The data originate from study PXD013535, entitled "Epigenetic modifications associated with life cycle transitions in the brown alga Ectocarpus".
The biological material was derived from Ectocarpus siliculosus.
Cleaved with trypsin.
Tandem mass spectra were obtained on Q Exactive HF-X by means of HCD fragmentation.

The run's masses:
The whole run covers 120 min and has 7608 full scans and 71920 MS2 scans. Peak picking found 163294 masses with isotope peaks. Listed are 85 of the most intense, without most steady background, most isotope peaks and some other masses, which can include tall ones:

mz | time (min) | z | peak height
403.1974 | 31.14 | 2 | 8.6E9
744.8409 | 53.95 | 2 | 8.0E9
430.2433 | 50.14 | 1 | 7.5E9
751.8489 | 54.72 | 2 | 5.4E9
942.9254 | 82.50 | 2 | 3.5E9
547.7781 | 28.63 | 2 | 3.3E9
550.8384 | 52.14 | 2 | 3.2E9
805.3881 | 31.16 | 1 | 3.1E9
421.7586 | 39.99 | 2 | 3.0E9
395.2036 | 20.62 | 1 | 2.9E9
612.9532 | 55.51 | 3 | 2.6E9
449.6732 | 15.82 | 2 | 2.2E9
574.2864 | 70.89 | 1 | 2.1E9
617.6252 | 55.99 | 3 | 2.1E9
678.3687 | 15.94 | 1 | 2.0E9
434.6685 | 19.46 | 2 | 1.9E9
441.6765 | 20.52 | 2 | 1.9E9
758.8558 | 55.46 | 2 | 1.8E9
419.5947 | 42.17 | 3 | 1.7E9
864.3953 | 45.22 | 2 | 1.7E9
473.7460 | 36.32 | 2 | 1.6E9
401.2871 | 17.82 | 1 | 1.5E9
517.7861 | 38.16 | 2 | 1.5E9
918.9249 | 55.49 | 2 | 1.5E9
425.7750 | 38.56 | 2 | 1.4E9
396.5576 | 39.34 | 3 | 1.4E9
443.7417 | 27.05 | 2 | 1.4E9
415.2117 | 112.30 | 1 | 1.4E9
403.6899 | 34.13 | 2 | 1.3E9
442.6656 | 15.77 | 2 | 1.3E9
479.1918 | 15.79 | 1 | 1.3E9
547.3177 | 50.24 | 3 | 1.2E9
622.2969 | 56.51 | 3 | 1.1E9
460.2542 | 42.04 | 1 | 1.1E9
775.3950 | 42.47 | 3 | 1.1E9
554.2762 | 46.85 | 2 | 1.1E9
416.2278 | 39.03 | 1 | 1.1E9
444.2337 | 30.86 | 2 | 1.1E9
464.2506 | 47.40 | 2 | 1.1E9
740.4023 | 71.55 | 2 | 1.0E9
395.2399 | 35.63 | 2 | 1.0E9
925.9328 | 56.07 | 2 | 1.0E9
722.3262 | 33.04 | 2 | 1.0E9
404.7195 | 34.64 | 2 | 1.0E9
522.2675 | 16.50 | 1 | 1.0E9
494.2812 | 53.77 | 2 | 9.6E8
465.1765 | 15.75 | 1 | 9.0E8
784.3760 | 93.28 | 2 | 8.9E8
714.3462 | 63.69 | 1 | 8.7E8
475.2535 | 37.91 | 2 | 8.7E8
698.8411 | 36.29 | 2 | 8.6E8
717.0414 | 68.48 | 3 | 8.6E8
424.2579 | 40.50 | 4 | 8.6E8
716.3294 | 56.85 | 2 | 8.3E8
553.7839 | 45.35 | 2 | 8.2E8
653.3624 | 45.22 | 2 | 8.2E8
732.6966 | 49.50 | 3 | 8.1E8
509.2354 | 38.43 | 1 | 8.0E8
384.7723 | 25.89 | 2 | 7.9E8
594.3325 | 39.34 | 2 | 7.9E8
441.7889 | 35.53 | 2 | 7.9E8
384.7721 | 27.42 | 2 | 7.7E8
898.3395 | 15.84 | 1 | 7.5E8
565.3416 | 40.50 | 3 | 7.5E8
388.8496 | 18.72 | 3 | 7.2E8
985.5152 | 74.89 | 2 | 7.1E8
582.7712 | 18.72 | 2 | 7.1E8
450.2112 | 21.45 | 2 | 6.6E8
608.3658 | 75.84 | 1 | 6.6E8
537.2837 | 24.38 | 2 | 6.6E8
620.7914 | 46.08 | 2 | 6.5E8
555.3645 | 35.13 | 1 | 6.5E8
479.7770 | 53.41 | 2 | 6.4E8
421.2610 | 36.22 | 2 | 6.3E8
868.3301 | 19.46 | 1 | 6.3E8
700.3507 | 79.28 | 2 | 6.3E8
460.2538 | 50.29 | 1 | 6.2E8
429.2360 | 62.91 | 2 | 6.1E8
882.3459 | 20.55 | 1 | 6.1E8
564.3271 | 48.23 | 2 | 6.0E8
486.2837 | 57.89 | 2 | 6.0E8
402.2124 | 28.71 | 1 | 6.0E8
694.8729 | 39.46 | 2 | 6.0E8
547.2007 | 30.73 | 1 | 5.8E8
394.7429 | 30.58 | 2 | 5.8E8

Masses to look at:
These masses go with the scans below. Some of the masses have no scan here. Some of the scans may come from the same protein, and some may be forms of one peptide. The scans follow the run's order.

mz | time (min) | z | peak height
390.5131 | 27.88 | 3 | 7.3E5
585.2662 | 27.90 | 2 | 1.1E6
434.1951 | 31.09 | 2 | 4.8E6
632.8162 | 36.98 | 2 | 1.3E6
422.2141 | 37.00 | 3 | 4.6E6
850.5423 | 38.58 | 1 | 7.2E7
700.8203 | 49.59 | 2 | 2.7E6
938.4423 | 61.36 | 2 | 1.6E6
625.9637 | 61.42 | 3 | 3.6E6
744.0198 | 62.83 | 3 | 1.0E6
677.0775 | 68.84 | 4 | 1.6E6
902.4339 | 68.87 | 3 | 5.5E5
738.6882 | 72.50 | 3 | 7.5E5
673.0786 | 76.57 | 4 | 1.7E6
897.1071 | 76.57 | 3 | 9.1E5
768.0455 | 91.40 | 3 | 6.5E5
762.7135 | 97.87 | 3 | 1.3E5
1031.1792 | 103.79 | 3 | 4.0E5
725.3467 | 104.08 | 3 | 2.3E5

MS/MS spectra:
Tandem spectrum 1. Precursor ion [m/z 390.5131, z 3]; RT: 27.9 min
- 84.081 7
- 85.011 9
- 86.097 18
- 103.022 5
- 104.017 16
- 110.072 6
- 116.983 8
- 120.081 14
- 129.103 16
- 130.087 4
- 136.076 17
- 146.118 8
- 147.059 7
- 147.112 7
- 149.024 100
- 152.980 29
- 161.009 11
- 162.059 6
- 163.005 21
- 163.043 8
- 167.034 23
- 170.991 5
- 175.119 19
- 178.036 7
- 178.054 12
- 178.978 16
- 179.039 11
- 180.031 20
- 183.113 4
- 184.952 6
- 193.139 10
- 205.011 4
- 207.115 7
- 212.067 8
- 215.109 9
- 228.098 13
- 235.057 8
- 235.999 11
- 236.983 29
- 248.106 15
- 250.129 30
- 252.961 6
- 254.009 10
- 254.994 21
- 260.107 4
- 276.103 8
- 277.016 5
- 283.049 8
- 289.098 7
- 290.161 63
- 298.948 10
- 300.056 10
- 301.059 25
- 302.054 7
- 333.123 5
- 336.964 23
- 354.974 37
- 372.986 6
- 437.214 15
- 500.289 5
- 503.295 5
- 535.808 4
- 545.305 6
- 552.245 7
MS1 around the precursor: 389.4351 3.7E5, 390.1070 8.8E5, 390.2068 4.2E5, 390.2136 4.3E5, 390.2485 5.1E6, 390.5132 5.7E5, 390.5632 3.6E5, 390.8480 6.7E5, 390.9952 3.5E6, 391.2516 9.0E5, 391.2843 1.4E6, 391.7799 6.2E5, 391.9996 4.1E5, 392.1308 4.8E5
Peak identities: immonium K-17 (84.081); immonium F (120.081); y1 (175.119); b3 (260.107); y3 (437.214); y4 (552.245)
Ranked matches:
#1 MGATKEDFDR (confidence 0.20)
#2 C(+71.04)KVDTDFDR (confidence 0.15)
#3 MATQVSDFDR (confidence 0.05)

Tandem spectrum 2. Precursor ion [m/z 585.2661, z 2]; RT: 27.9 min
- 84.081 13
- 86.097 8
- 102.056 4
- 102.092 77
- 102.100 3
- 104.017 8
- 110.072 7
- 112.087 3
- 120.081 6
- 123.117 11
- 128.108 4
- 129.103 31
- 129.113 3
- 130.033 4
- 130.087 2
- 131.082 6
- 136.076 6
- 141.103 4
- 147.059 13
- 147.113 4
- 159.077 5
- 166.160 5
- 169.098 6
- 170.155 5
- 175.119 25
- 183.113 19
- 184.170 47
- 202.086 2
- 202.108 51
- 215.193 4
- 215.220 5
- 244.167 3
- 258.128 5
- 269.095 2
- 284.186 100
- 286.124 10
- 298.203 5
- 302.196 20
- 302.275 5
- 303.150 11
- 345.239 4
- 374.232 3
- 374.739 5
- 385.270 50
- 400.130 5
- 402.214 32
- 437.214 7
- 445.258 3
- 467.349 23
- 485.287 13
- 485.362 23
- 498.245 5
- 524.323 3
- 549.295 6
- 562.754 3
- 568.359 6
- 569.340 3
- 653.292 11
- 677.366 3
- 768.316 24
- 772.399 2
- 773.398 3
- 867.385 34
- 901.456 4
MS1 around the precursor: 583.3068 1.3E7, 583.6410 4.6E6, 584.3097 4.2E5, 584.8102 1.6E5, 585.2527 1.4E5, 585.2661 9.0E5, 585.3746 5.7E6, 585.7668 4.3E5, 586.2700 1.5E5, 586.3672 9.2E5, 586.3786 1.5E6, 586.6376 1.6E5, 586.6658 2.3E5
Peak identities: immonium R-17 (112.087); immonium F (120.081); immonium R (129.113); y1 (175.119); b2-17 (286.124); b2 (303.150); b3 (402.214); y3 (437.214); y5 (653.292); y6 (768.316); y7 (867.385)
Ranked matches:
#1 C(+57.02)K(+14.02)VDTDFDR (confidence 0.99)

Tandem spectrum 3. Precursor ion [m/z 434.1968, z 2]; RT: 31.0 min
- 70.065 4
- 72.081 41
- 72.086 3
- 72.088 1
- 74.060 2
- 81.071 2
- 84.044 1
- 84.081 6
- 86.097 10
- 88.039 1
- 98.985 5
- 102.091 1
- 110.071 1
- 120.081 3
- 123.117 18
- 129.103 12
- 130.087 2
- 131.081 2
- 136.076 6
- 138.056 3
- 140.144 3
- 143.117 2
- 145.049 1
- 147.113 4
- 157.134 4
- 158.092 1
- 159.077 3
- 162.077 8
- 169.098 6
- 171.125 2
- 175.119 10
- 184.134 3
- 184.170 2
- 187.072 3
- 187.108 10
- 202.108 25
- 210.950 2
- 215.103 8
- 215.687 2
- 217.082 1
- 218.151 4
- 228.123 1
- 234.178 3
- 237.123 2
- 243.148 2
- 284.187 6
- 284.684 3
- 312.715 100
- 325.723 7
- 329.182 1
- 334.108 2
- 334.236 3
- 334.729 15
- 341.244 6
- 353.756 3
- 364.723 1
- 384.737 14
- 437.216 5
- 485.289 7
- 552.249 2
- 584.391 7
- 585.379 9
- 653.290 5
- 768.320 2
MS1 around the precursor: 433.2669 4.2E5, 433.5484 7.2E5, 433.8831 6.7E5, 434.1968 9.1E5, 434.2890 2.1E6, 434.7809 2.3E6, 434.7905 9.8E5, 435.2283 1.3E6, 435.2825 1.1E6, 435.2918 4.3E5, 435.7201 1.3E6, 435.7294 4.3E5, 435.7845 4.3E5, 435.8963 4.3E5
Compared with scan 2, the neutral mass is about 302.14 Da lighter. Shared peaks include that scan's y1, y3, y5 and y6.
Peak identities: immonium V (72.081); immonium T (74.060); immonium D (88.039); immonium F (120.081); y1-17 (158.092); y1 (175.119); a2 (187.108); b2 (215.103); y3 (437.216); y4 (552.249); y5 (653.290); y6 (768.320)
Ranked matches:
#1 VDTDFDR (confidence 0.99)

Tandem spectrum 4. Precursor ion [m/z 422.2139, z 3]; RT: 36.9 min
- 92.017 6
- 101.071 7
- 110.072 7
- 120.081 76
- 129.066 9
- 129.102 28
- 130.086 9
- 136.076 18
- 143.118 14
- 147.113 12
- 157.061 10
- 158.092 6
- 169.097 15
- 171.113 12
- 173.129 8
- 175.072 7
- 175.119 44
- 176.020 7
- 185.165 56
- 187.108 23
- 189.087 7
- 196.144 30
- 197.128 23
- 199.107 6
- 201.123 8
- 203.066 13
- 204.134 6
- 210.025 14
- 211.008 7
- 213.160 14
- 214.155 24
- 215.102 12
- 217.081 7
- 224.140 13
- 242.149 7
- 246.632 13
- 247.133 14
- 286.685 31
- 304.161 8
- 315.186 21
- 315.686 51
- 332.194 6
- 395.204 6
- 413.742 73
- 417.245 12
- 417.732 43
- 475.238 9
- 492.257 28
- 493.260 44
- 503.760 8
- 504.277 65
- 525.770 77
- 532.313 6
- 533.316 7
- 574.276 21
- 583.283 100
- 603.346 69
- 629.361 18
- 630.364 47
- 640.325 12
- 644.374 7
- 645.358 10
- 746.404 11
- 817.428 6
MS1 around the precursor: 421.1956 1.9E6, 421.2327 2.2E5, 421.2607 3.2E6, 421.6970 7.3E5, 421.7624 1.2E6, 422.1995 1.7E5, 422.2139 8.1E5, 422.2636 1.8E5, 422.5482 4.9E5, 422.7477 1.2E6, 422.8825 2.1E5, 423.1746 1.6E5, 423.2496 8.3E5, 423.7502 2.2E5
Peak identities: immonium Q (101.071); immonium F (120.081); y1-17 (158.092); y1 (175.119); a2 (187.108); b2 (215.102); y4^2+ (286.685); y6^2+ (417.732); y8^2+ (525.770); y9-18^2+ (574.276); y9^2+ (583.283); y6-17 (817.428)
Ranked matches:
#1 VDTDFDRQIR (confidence 0.95)

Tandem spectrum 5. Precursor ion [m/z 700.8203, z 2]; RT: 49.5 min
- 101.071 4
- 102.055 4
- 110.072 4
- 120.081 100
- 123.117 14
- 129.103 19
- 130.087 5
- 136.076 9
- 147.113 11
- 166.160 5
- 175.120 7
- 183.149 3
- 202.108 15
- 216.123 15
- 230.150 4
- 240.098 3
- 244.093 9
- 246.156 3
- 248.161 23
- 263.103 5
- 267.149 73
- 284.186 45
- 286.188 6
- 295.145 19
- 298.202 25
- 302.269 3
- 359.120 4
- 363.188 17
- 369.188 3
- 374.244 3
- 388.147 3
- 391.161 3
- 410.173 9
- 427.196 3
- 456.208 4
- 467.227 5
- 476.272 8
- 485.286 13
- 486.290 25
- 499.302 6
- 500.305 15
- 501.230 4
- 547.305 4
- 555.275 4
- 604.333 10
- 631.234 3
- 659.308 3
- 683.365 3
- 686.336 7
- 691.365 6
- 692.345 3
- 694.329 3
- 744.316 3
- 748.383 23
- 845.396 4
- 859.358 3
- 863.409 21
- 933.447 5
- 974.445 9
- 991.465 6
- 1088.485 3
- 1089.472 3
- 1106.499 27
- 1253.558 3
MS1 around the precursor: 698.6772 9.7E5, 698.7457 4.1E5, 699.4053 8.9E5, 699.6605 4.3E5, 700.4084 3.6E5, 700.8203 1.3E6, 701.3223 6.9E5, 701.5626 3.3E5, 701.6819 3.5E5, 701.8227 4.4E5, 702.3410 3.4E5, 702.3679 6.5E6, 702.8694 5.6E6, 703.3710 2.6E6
Peak identities: immonium Q (101.071); immonium F (120.081); y1-18 (129.103); y1-17 (130.087); y1 (147.113); y2-18 (230.150); int. DQ (244.093); y2 (248.161); int. FD (263.103); a2 (267.149); b2 (295.145); int. DQD (359.120); y3 (363.188); int. QDGS (388.147); int. FDQ (391.161); b3 (410.173); y4 (476.272); y5 (547.305); y6 (604.333); y7 (691.365); y8 (748.383); y9-18 (845.396); y9 (863.409); y10-17 (974.445); y10 (991.465); y11-18 (1088.485); y11-17 (1089.472); y11 (1106.499); y12 (1253.558)
Ranked matches:
#1 FFDQDGSGAIDTK (confidence 0.99)

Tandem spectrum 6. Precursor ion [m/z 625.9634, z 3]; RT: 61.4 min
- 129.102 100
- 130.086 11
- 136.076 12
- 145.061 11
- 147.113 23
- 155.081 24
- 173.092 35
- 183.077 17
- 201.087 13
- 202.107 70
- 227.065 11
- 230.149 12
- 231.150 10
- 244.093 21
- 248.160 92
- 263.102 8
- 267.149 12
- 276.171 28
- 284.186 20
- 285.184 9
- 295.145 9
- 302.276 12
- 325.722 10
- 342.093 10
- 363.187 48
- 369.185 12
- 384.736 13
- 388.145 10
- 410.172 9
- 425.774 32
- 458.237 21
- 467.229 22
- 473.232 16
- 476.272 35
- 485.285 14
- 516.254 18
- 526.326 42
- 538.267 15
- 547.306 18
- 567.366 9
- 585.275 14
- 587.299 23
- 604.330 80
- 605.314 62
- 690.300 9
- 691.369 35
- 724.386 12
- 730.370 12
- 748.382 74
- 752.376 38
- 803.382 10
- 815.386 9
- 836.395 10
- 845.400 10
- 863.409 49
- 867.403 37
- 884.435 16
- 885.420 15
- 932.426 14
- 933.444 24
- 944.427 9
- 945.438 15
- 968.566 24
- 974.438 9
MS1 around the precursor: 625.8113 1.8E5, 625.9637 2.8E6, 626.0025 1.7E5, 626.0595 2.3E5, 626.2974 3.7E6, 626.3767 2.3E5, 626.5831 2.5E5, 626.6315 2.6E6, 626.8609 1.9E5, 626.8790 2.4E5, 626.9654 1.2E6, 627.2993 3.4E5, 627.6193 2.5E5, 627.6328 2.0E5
Compared with scan 5, this peptide measures about 475.24 Da heavier. Shared peaks include that scan's y2, y3, y4, y5, y6, y7, y8 and y9. Shifted by that mass: scan 5's b3 to 885.420 (b7 here).
Peak identities: y1-18 (129.102); y1-17 (130.086); int. GS (145.061); y1 (147.113); a2 (173.092); b2-18 (183.077); b2 (201.087); y2-18 (230.149); int. DQ (244.093); y2 (248.160); int. FD (263.102); int. FF-28 (267.149); int. FK (276.171); int. FF (295.145); y3 (363.187); int. QDGS (388.145); int. FFD (410.172); b4-18 (458.237); y4 (476.272); int. KFFD (538.267); y5 (547.306); y6-17 (587.299); y6 (604.330); b5-18 (605.314); y7 (691.369); y8-18 (730.370); y8 (748.382); b6-18 (752.376); y9-18 (845.400); y9 (863.409); b7-18 (867.403); b7 (885.420); y10-17 (974.438)
Ranked matches:
#1 EAFKFFDQDGSGAIDTK (confidence 0.99)

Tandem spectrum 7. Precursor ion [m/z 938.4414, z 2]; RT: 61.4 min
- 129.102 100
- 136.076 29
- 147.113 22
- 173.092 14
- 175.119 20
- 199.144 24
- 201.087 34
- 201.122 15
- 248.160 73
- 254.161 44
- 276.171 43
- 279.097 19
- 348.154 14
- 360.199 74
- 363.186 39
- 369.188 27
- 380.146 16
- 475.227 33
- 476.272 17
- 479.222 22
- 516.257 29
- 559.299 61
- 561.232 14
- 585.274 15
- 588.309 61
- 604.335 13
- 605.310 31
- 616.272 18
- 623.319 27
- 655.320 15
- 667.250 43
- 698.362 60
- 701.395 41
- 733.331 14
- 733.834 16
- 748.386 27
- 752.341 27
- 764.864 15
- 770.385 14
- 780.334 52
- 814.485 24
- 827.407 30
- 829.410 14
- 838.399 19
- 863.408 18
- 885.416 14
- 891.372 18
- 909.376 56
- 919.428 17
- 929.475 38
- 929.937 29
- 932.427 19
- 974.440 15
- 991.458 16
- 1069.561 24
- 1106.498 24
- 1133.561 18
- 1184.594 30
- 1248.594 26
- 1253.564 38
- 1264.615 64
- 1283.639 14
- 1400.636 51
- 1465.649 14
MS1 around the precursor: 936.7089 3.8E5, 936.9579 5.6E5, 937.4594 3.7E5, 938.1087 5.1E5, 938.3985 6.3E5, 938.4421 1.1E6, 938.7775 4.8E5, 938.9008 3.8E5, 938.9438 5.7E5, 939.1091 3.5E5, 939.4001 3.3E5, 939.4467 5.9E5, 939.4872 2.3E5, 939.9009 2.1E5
Same neutral mass as scan 6, at another charge and at about the same time. Recurring here: scan 6's b7, y1, y2, y3, y4, y6, y8 and y9.
Peak identities: y1-18 (129.102); y1 (147.113); a2 (173.092); b2 (201.087); y2 (248.160); b3 (348.154); y3 (363.186); y4 (476.272); y6 (604.335); b5-18 (605.310); b5 (623.319); y8 (748.386); y14^2+ (764.864); b6 (770.385); y15^2+ (838.399); y9 (863.408); b7 (885.416); p-17^2+ (929.937); y10-17 (974.440); y10 (991.458); y11 (1106.498); y12 (1253.564)
Ranked matches:
#1 EAFKFFDQDGSGAIDTK (confidence 0.99)
Likely interfering peptide: YDTVHGKYDGTVEVDGM(+15.99)DLILDGQR, charge 3, m/z 938.11; its peaks: y1 (175.119); b2 (279.097); y3 (360.199); b3 (380.146); y4 (475.227); y5 (588.309); b5 (616.272); y6 (701.395); y10 (1133.561); y11 (1248.594)

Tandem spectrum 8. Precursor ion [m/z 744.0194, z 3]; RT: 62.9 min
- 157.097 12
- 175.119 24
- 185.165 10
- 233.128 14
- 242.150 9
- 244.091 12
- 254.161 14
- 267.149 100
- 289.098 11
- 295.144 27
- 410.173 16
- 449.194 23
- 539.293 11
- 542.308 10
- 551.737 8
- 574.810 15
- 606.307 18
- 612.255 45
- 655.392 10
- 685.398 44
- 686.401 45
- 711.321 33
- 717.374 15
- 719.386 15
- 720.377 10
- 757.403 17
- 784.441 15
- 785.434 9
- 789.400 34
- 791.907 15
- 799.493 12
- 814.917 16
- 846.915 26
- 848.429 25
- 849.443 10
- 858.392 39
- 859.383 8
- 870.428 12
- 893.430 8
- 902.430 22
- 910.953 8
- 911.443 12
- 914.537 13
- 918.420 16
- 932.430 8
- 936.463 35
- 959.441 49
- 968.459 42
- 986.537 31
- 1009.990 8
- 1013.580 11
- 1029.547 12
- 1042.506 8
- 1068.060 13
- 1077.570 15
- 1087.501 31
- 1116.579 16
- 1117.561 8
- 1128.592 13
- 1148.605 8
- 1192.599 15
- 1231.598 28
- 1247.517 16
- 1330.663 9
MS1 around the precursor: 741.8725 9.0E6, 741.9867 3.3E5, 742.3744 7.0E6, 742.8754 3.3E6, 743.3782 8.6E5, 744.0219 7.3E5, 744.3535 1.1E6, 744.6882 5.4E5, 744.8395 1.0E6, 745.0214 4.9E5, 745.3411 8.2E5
Compared with scan 5, the neutral mass is about 829.41 Da heavier. The peaks in common include scan 5's b2 and b3. Shifted by that mass: scan 5's y2 to 1077.570 (y9 here), y3 to 1192.599 (y10 here).
Peak identities: y1 (175.119); int. GAI (242.150); a2 (267.149); b2 (295.144); b3 (410.173); y9^2+ (539.293); y5-64 (542.308); y5 (606.307); y6-64 (655.392); y13^2+ (717.374); y6 (719.386); y15-64^2+ (757.403); y15^2+ (789.400); y16-64^2+ (814.917); y16^2+ (846.915); y7 (848.429); y17-17^2+ (902.430); y17^2+ (910.953); y18-64^2+ (936.463); y18-18^2+ (959.441); y18^2+ (968.459); y9-64 (1013.580); y9 (1077.570); y10 (1192.599)
Ranked matches:
#1 FFDQDGSGAIDTKELGNIM(+15.99)R (confidence 0.99)

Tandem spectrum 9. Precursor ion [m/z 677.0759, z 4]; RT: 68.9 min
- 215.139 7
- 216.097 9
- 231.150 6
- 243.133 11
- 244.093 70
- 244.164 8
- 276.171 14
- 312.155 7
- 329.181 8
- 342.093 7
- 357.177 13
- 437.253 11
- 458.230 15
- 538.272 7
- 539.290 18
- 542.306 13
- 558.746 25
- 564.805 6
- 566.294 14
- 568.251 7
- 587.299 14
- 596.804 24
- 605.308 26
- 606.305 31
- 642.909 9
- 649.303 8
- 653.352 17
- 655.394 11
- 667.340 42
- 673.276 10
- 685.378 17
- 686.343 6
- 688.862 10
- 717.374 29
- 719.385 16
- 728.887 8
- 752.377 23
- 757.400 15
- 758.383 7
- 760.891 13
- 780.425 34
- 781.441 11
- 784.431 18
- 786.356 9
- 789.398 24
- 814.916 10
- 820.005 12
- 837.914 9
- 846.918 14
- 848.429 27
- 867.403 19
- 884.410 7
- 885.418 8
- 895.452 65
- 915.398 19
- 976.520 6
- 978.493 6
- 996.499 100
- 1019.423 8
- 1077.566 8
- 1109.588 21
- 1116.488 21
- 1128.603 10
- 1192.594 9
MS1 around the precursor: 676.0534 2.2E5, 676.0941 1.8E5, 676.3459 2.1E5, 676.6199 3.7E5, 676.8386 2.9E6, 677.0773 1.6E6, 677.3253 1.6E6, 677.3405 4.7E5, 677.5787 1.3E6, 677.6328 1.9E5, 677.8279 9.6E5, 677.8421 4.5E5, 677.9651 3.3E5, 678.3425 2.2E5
Compared with scan 8, this peptide measures about 475.24 Da heavier. Shared peaks include that scan's y6, y7, y9, y9^2+, y10, y13^2+, y15^2+ and y16^2+. Shifted by that mass: that scan's b3 to 885.418 (b7 here).
Peak identities: int. SGA (216.097); int. SGAI (329.181); y9^2+ (539.290); y5-64 (542.306); y10-64^2+ (564.805); y10^2+ (596.804); b5-18 (605.308); y5 (606.305); y11^2+ (653.352); y13-64^2+ (685.378); y12^2+ (688.862); y13^2+ (717.374); y6 (719.385); y14-64^2+ (728.887); b6-18 (752.377); y15-64^2+ (757.400); y14^2+ (760.891); y7-64 (784.431); y15^2+ (789.398); y16-64^2+ (814.916); y16-18^2+ (837.914); y16^2+ (846.918); y7 (848.429); b7-18 (867.403); b7 (885.418); y8 (976.520); y9 (1077.566); y10-64 (1128.603); y10 (1192.594)
Ranked matches:
#1 EAFKFFDQDGSGAIDTKELGNIM(+15.99)R (confidence 0.99)
Likely interfering peptide: GGELTDLTEYVR, charge 2, m/z 676.84; its peaks: b3 (244.093); b4 (357.177); y3 (437.253); y4 (566.294); y5 (667.340); y6 (780.425); y7 (895.452); y8 (996.499); y9 (1109.588)

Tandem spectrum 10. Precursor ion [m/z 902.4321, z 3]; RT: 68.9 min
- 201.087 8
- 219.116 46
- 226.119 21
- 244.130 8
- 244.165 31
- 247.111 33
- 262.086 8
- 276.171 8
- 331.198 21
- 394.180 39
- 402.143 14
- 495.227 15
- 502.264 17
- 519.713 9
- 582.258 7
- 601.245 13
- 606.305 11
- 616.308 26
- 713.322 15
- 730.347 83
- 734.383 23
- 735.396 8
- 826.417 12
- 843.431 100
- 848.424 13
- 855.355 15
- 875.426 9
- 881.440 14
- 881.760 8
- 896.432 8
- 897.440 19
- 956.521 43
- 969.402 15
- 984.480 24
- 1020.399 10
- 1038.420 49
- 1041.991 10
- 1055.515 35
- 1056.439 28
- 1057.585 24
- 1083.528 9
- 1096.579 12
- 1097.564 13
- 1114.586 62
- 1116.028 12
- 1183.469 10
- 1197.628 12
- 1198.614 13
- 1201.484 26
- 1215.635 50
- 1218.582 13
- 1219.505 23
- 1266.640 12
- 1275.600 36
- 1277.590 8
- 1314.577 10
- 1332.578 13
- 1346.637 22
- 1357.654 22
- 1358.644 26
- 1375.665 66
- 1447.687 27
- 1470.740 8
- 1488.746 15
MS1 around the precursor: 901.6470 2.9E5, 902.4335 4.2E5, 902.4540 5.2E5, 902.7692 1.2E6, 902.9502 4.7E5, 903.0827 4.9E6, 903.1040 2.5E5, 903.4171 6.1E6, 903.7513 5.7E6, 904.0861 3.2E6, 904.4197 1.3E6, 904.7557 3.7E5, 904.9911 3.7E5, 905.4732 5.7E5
Peak identities: b2 (201.087); y5 (606.305); y7 (848.424); p-18^3+ (896.432); y19^2+ (1041.991)
Ranked matches:
#1 EAFKFFDQDGSGAIDTKELGNIM(+15.99)R (confidence 0.60)
Likely interfering peptide: M(+15.99)VFTSSADGGSYIC(+57.02)TGTLLNNGNSPK, charge 3, m/z 903.08; its peaks: y2 (244.165); b2 (247.111); y3 (331.198); b3 (394.180); b4 (495.227); y5 (502.264); b5 (582.258); y6 (616.308); y7 (730.347); y8 (843.431); b8 (855.355); y9 (956.521); b10 (969.402); y11 (1114.586); y12 (1215.635); b13 (1332.578); y13 (1375.665); y14 (1488.746)

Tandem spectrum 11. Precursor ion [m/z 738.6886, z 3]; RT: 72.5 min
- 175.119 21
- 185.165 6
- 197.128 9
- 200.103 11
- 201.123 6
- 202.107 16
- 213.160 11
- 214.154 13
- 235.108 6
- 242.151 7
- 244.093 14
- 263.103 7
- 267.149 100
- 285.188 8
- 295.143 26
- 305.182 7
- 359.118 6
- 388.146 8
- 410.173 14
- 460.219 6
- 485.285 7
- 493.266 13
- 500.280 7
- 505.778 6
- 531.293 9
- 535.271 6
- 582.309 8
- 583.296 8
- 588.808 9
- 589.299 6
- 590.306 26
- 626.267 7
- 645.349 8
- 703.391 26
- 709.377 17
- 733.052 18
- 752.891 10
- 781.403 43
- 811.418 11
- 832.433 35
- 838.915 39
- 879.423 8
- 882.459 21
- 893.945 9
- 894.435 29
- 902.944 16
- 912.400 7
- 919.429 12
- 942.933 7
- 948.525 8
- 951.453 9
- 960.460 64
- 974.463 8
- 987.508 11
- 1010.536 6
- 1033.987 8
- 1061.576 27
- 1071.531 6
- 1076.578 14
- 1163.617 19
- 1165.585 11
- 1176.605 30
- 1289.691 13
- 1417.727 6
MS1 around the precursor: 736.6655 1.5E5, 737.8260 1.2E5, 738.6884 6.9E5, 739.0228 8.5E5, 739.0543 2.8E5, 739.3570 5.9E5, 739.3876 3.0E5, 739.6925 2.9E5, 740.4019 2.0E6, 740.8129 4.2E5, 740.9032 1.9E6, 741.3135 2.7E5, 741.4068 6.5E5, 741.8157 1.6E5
Compared with scan 8, the neutral mass is about 15.99 Da lighter. Shared peaks include scan 8's b2, b3 and y1. Shifted by that mass, divided by the ion's charge: scan 8's y5 to 590.306, y6 to 703.391, y7 to 832.433, y9 to 1061.576, y9^2+ to 531.293.
Peak identities: y1 (175.119); int. FD-28 (235.108); int. DQ (244.093); int. FD (263.103); y4^2+ (267.149); b2 (295.143); int. DQD (359.118); int. QDGS (388.146); b3 (410.173); y9^2+ (531.293); y10^2+ (588.808); y5 (590.306); y11^2+ (645.349); y6 (703.391); y13^2+ (709.377); y14^2+ (752.891); y15^2+ (781.403); y7 (832.433); y16^2+ (838.915); y17-18^2+ (893.945); y17-17^2+ (894.435); y17^2+ (902.944); y18-18^2+ (951.453); y18^2+ (960.460); y19^2+ (1033.987); y9 (1061.576); y10 (1176.605); y11 (1289.691); y13 (1417.727)
Ranked matches:
#1 FFDQDGSGAIDTKELGNIMR (confidence 0.99)
Likely interfering peptide: QIDYKDLDTLKAYITETGK, charge 3, m/z 739.05; its peaks: b2 (242.151); y3 (305.182); y5 (535.271); y7 (811.418); y8 (882.459)

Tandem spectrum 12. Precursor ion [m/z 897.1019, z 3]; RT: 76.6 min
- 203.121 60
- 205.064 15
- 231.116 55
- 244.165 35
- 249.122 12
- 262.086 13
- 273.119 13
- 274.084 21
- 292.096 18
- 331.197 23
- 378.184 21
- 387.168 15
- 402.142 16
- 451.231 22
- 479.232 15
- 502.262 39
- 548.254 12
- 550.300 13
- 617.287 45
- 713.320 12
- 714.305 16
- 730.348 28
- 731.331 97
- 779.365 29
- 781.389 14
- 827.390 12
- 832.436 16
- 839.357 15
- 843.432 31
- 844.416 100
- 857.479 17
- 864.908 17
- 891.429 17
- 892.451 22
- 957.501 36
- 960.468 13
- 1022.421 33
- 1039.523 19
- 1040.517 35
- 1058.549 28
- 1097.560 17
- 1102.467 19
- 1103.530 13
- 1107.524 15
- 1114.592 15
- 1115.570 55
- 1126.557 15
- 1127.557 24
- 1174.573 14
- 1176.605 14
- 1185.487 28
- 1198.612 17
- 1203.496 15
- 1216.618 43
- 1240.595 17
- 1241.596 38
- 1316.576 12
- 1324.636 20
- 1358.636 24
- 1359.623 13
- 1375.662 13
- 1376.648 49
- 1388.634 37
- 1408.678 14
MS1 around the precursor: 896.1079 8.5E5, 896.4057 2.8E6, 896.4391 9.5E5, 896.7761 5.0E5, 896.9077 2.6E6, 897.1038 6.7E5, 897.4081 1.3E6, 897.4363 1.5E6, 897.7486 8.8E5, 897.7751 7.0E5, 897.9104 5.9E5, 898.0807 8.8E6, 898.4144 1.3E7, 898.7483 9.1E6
Relative to scan 9, this peptide measures about 15.99 Da lighter. Moved by the same mass, divided by the ion's charge: that scan's y7 to 832.436, y10 to 1176.605, y15^2+ to 781.389.
Peak identities: y15^2+ (781.389); y7 (832.436); p-17^3+ (891.429); y18^2+ (960.468); y20^2+ (1107.524); y10 (1176.605)
Ranked matches:
#1 EAFKFFDQDGSGAIDTKELGNIMR (confidence 0.60)
Likely interfering peptide: GM(+15.99)SIM(+15.99)NSFINDVFER, charge 2, m/z 896.41; its peaks: b2 (205.064); b3 (292.096); y3 (451.231); y4 (550.300); y6 (779.365); y7 (892.451); y8 (1039.523); y9 (1126.557); y10 (1240.595)

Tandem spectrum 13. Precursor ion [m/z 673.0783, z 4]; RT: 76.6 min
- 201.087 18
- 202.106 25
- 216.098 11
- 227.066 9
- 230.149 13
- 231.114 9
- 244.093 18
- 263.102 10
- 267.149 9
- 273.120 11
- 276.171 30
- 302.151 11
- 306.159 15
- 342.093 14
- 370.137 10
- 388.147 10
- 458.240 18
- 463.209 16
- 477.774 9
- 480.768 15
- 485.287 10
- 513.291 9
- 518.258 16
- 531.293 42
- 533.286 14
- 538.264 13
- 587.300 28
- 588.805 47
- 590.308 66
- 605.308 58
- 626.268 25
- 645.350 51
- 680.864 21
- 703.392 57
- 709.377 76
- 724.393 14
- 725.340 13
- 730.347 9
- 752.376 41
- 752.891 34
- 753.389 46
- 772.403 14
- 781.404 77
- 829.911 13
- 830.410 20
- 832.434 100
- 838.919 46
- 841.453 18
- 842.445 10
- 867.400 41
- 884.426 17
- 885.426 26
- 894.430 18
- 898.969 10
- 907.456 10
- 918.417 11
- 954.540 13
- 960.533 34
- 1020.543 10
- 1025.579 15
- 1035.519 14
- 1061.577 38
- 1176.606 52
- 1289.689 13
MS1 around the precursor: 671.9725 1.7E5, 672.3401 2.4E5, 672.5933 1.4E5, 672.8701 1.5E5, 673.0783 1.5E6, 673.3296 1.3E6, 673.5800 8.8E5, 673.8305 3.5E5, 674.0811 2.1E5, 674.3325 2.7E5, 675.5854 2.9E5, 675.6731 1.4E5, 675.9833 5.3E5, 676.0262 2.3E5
Relative to scan 9, this peptide measures about 15.99 Da lighter. Shifted by that mass: that scan's y5 to 590.308, y6 to 703.392, y7 to 832.434, y8 to 960.533, y9 to 1061.577.
Peak identities: b2 (201.087); int. SGA (216.098); int. TK (230.149); int. DQ (244.093); int. FD (263.102); y4^2+ (267.149); int. GSGA (273.120); int. FK (276.171); y2 (306.159); int. QDGS (388.147); b4-18 (458.240); y8^2+ (480.768); y9^2+ (531.293); y4 (533.286); int. KFFD (538.264); y10^2+ (588.805); y5 (590.308); b5-18 (605.308); y11^2+ (645.350); y12^2+ (680.864); y6 (703.392); y13^2+ (709.377); b6-18 (752.376); y14^2+ (752.891); y14^2+ isotope (753.389); y15-18^2+ (772.403); y15^2+ (781.404); y16-18^2+ (829.911); y22^3+ (830.410); y7 (832.434); y16^2+ (838.919); b7-18 (867.400); y17-17^2+ (894.430); y8 (960.533); y9 (1061.577); y10 (1176.606); y11 (1289.689)
Ranked matches:
#1 EAFKFFDQDGSGAIDTKELGNIMR (confidence 0.99)

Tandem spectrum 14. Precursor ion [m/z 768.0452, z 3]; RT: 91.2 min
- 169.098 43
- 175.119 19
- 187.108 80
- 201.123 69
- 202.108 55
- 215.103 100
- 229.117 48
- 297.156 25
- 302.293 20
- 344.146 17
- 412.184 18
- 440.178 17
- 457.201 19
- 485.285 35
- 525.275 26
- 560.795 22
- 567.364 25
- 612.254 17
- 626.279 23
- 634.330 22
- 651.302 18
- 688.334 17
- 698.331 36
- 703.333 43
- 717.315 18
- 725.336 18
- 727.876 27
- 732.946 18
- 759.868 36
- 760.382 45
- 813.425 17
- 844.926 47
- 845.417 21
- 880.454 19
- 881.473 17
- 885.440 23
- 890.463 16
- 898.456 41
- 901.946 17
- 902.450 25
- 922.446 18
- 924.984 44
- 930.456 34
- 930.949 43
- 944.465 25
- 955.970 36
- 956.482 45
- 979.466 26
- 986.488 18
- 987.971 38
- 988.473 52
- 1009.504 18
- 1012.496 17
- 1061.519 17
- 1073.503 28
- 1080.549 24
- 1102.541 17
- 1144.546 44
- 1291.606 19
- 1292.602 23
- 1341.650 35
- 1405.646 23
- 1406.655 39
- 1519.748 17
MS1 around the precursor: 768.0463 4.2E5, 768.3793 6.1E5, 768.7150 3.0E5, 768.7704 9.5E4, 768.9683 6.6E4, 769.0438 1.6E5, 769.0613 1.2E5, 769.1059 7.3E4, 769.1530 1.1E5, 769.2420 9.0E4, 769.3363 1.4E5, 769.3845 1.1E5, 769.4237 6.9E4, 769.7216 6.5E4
Peak identities: a2 (187.108); b2 (215.103); int. DLD (344.146); y5-64 (634.330); y5 (698.331); y11^2+ (703.333); y12-64^2+ (727.876); y12^2+ (759.868); y14^2+ (844.926); y16-64^2+ (898.456); y15^2+ (901.946); y15^2+ isotope (902.450); y16^2+ (930.456); y16^2+ isotope (930.949); y7 (944.465); y17-64^2+ (955.970); y17-17^2+ (979.466); y17^2+ (987.971); y17^2+ isotope (988.473); y8-64 (1009.504); y8 (1073.503); y9-64 (1080.549); y9 (1144.546); y10 (1291.606); y10 isotope (1292.602); y11-64 (1341.650); y11 (1405.646); y11 isotope (1406.655)
Ranked matches:
#1 VDLDGNGLINFAEFVTM(+15.99)M(+15.99)RK (confidence 0.99)

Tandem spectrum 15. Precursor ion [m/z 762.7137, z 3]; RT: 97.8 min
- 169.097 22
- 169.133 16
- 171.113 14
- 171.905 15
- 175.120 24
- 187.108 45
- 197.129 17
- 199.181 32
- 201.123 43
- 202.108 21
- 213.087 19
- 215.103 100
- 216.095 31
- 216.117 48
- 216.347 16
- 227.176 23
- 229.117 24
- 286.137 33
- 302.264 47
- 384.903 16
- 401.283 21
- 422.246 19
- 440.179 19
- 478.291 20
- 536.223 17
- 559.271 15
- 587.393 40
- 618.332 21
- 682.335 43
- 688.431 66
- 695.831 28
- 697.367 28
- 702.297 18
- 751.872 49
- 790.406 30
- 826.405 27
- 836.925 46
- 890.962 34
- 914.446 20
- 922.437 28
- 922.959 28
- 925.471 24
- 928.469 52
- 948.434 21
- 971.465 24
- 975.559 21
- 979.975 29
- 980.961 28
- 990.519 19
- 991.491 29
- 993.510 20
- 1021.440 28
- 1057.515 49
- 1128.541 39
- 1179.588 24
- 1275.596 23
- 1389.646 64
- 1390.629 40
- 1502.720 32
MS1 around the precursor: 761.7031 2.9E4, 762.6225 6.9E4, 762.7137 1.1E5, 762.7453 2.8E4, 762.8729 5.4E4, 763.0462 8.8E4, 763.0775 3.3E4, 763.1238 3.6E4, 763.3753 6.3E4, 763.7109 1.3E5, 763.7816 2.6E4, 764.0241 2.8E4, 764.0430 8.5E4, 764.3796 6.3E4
Peak identities: a2 (187.108); b2 (215.103); int. LDG (286.137); y5-64 (618.332); y5 (682.335); y12^2+ (751.872); y14^2+ (836.925); y7 (928.469); y17-17^2+ (971.465); y17^2+ (979.975); b10-18 (993.510); y8 (1057.515); y9 (1128.541); y10 (1275.596); y11 (1389.646); y12 (1502.720)
Ranked matches:
#1 VDLDGNGLINFAEFVTMM(+15.99)RK (confidence 0.50)
#2 VDLDGNGLINFAEFVTM(+15.99)MRK (confidence 0.40)

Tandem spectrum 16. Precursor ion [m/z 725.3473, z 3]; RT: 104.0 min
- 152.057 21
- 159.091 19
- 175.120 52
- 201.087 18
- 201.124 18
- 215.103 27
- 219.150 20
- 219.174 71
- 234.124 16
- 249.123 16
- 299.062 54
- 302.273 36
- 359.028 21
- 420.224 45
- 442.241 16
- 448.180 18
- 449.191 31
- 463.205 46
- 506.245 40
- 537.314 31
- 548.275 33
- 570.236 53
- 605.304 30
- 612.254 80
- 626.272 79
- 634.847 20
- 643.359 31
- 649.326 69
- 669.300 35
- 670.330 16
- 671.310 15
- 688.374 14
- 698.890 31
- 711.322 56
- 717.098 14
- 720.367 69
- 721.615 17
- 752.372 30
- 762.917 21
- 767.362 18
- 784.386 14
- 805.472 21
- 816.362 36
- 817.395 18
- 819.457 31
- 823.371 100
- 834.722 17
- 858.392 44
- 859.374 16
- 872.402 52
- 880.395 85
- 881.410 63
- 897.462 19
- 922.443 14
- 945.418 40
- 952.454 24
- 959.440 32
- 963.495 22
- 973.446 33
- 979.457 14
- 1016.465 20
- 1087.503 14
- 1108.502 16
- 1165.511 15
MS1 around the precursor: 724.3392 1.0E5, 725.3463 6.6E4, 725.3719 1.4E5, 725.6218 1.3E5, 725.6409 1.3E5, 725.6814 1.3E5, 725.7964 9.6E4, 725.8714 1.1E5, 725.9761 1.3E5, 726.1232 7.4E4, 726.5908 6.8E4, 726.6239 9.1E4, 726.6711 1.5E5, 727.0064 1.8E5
Compared with scan 14, this peptide measures about 128.09 Da lighter. Recurring here: that scan's b2. Shifted by that mass: scan 14's y5 to 570.236 (y4 here), y7 to 816.362 (y6 here), y8 to 945.418 (y7 here), y9 to 1016.465 (y8 here).
Peak identities: y1 (175.120); b2 (215.103); y4 (570.236); y5 (669.300); b7 (671.310); y12^2+ (752.372); b8-17 (767.362); b8 (784.386); y6 (816.362); b9 (897.462); y7 (945.418); y8-64 (952.454); y8 (1016.465)
Ranked matches:
#1 VDLDGNGLINFAEFVTM(+15.99)M(+15.99)R (confidence 0.99)

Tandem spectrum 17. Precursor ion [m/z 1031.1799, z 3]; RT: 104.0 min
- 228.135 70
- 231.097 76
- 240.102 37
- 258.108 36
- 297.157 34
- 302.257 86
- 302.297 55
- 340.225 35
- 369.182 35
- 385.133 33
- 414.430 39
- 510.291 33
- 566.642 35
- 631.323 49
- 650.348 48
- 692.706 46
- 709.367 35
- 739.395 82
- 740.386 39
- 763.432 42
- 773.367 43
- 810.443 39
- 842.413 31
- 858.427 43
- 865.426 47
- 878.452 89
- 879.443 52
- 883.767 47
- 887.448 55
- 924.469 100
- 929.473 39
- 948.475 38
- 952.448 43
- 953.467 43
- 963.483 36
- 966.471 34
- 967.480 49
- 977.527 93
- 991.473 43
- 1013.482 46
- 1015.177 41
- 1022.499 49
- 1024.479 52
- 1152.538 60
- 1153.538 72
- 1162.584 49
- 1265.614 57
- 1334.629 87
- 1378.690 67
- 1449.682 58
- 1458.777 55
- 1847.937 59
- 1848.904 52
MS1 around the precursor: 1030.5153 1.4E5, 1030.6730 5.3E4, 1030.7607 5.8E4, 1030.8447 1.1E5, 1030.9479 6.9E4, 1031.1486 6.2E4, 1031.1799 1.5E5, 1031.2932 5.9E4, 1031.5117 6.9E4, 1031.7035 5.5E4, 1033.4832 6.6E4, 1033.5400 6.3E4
Peak identities: y5 (650.348); y6 (763.432); b7 (773.367); y7 (878.452); y8 (977.527); y13 (1449.682)
Ranked matches:
#1 LTDSEINLLVQEADVDGDGQVDINEFLK as its M+2 isotope (confidence 0.60)

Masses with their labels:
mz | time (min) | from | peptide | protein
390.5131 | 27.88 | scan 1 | MGATKEDFDR (only a guess) | -
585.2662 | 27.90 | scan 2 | C(+57.02)K(+14.02)VDTDFDR | Calmodulin (D8LH46)
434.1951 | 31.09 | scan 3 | VDTDFDR | Calmodulin (D8LH46)
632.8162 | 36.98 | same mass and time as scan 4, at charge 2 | VDTDFDRQIR | Calmodulin (D8LH46)
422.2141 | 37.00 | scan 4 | VDTDFDRQIR | Calmodulin (D8LH46)
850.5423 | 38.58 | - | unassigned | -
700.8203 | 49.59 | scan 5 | FFDQDGSGAIDTK | Calmodulin (D8LH46)
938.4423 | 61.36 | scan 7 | EAFKFFDQDGSGAIDTK | Calmodulin (D8LH46)
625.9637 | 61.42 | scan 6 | EAFKFFDQDGSGAIDTK | Calmodulin (D8LH46)
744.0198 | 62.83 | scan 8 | FFDQDGSGAIDTKELGNIM(+15.99)R | Calmodulin (D8LH46)
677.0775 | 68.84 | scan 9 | EAFKFFDQDGSGAIDTKELGNIM(+15.99)R | Calmodulin (D8LH46)
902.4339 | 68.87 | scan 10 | EAFKFFDQDGSGAIDTKELGNIM(+15.99)R (uncertain) | Calmodulin (D8LH46), if the peptide is right
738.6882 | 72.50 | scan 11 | FFDQDGSGAIDTKELGNIMR | Calmodulin (D8LH46)
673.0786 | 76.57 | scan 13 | EAFKFFDQDGSGAIDTKELGNIMR | Calmodulin (D8LH46)
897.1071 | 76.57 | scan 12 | EAFKFFDQDGSGAIDTKELGNIMR (uncertain) | Calmodulin (D8LH46), if the peptide is right
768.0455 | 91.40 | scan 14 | VDLDGNGLINFAEFVTM(+15.99)M(+15.99)RK | Calmodulin (D8LH46)
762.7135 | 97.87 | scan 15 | VDLDGNGLINFAEFVTMM(+15.99)RK (site uncertain) | Calmodulin (D8LH46)
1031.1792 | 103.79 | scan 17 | LTDSEINLLVQEADVDGDGQVDINEFLK as its M+2 isotope (uncertain) | Calmodulin (D8LH46), if the peptide is right
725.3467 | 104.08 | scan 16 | VDLDGNGLINFAEFVTM(+15.99)M(+15.99)R | Calmodulin (D8LH46)

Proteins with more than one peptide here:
- Scans 2, 3, 4, 5, 6, 7, 8, 9, 11, 13, 14, 15 and 16: 9 peptides of Calmodulin (Esi_0019_0013, D8LH46). These scans cover residues 63-118 of its 155 residues. Scans 10, 12 and 17 may belong here too.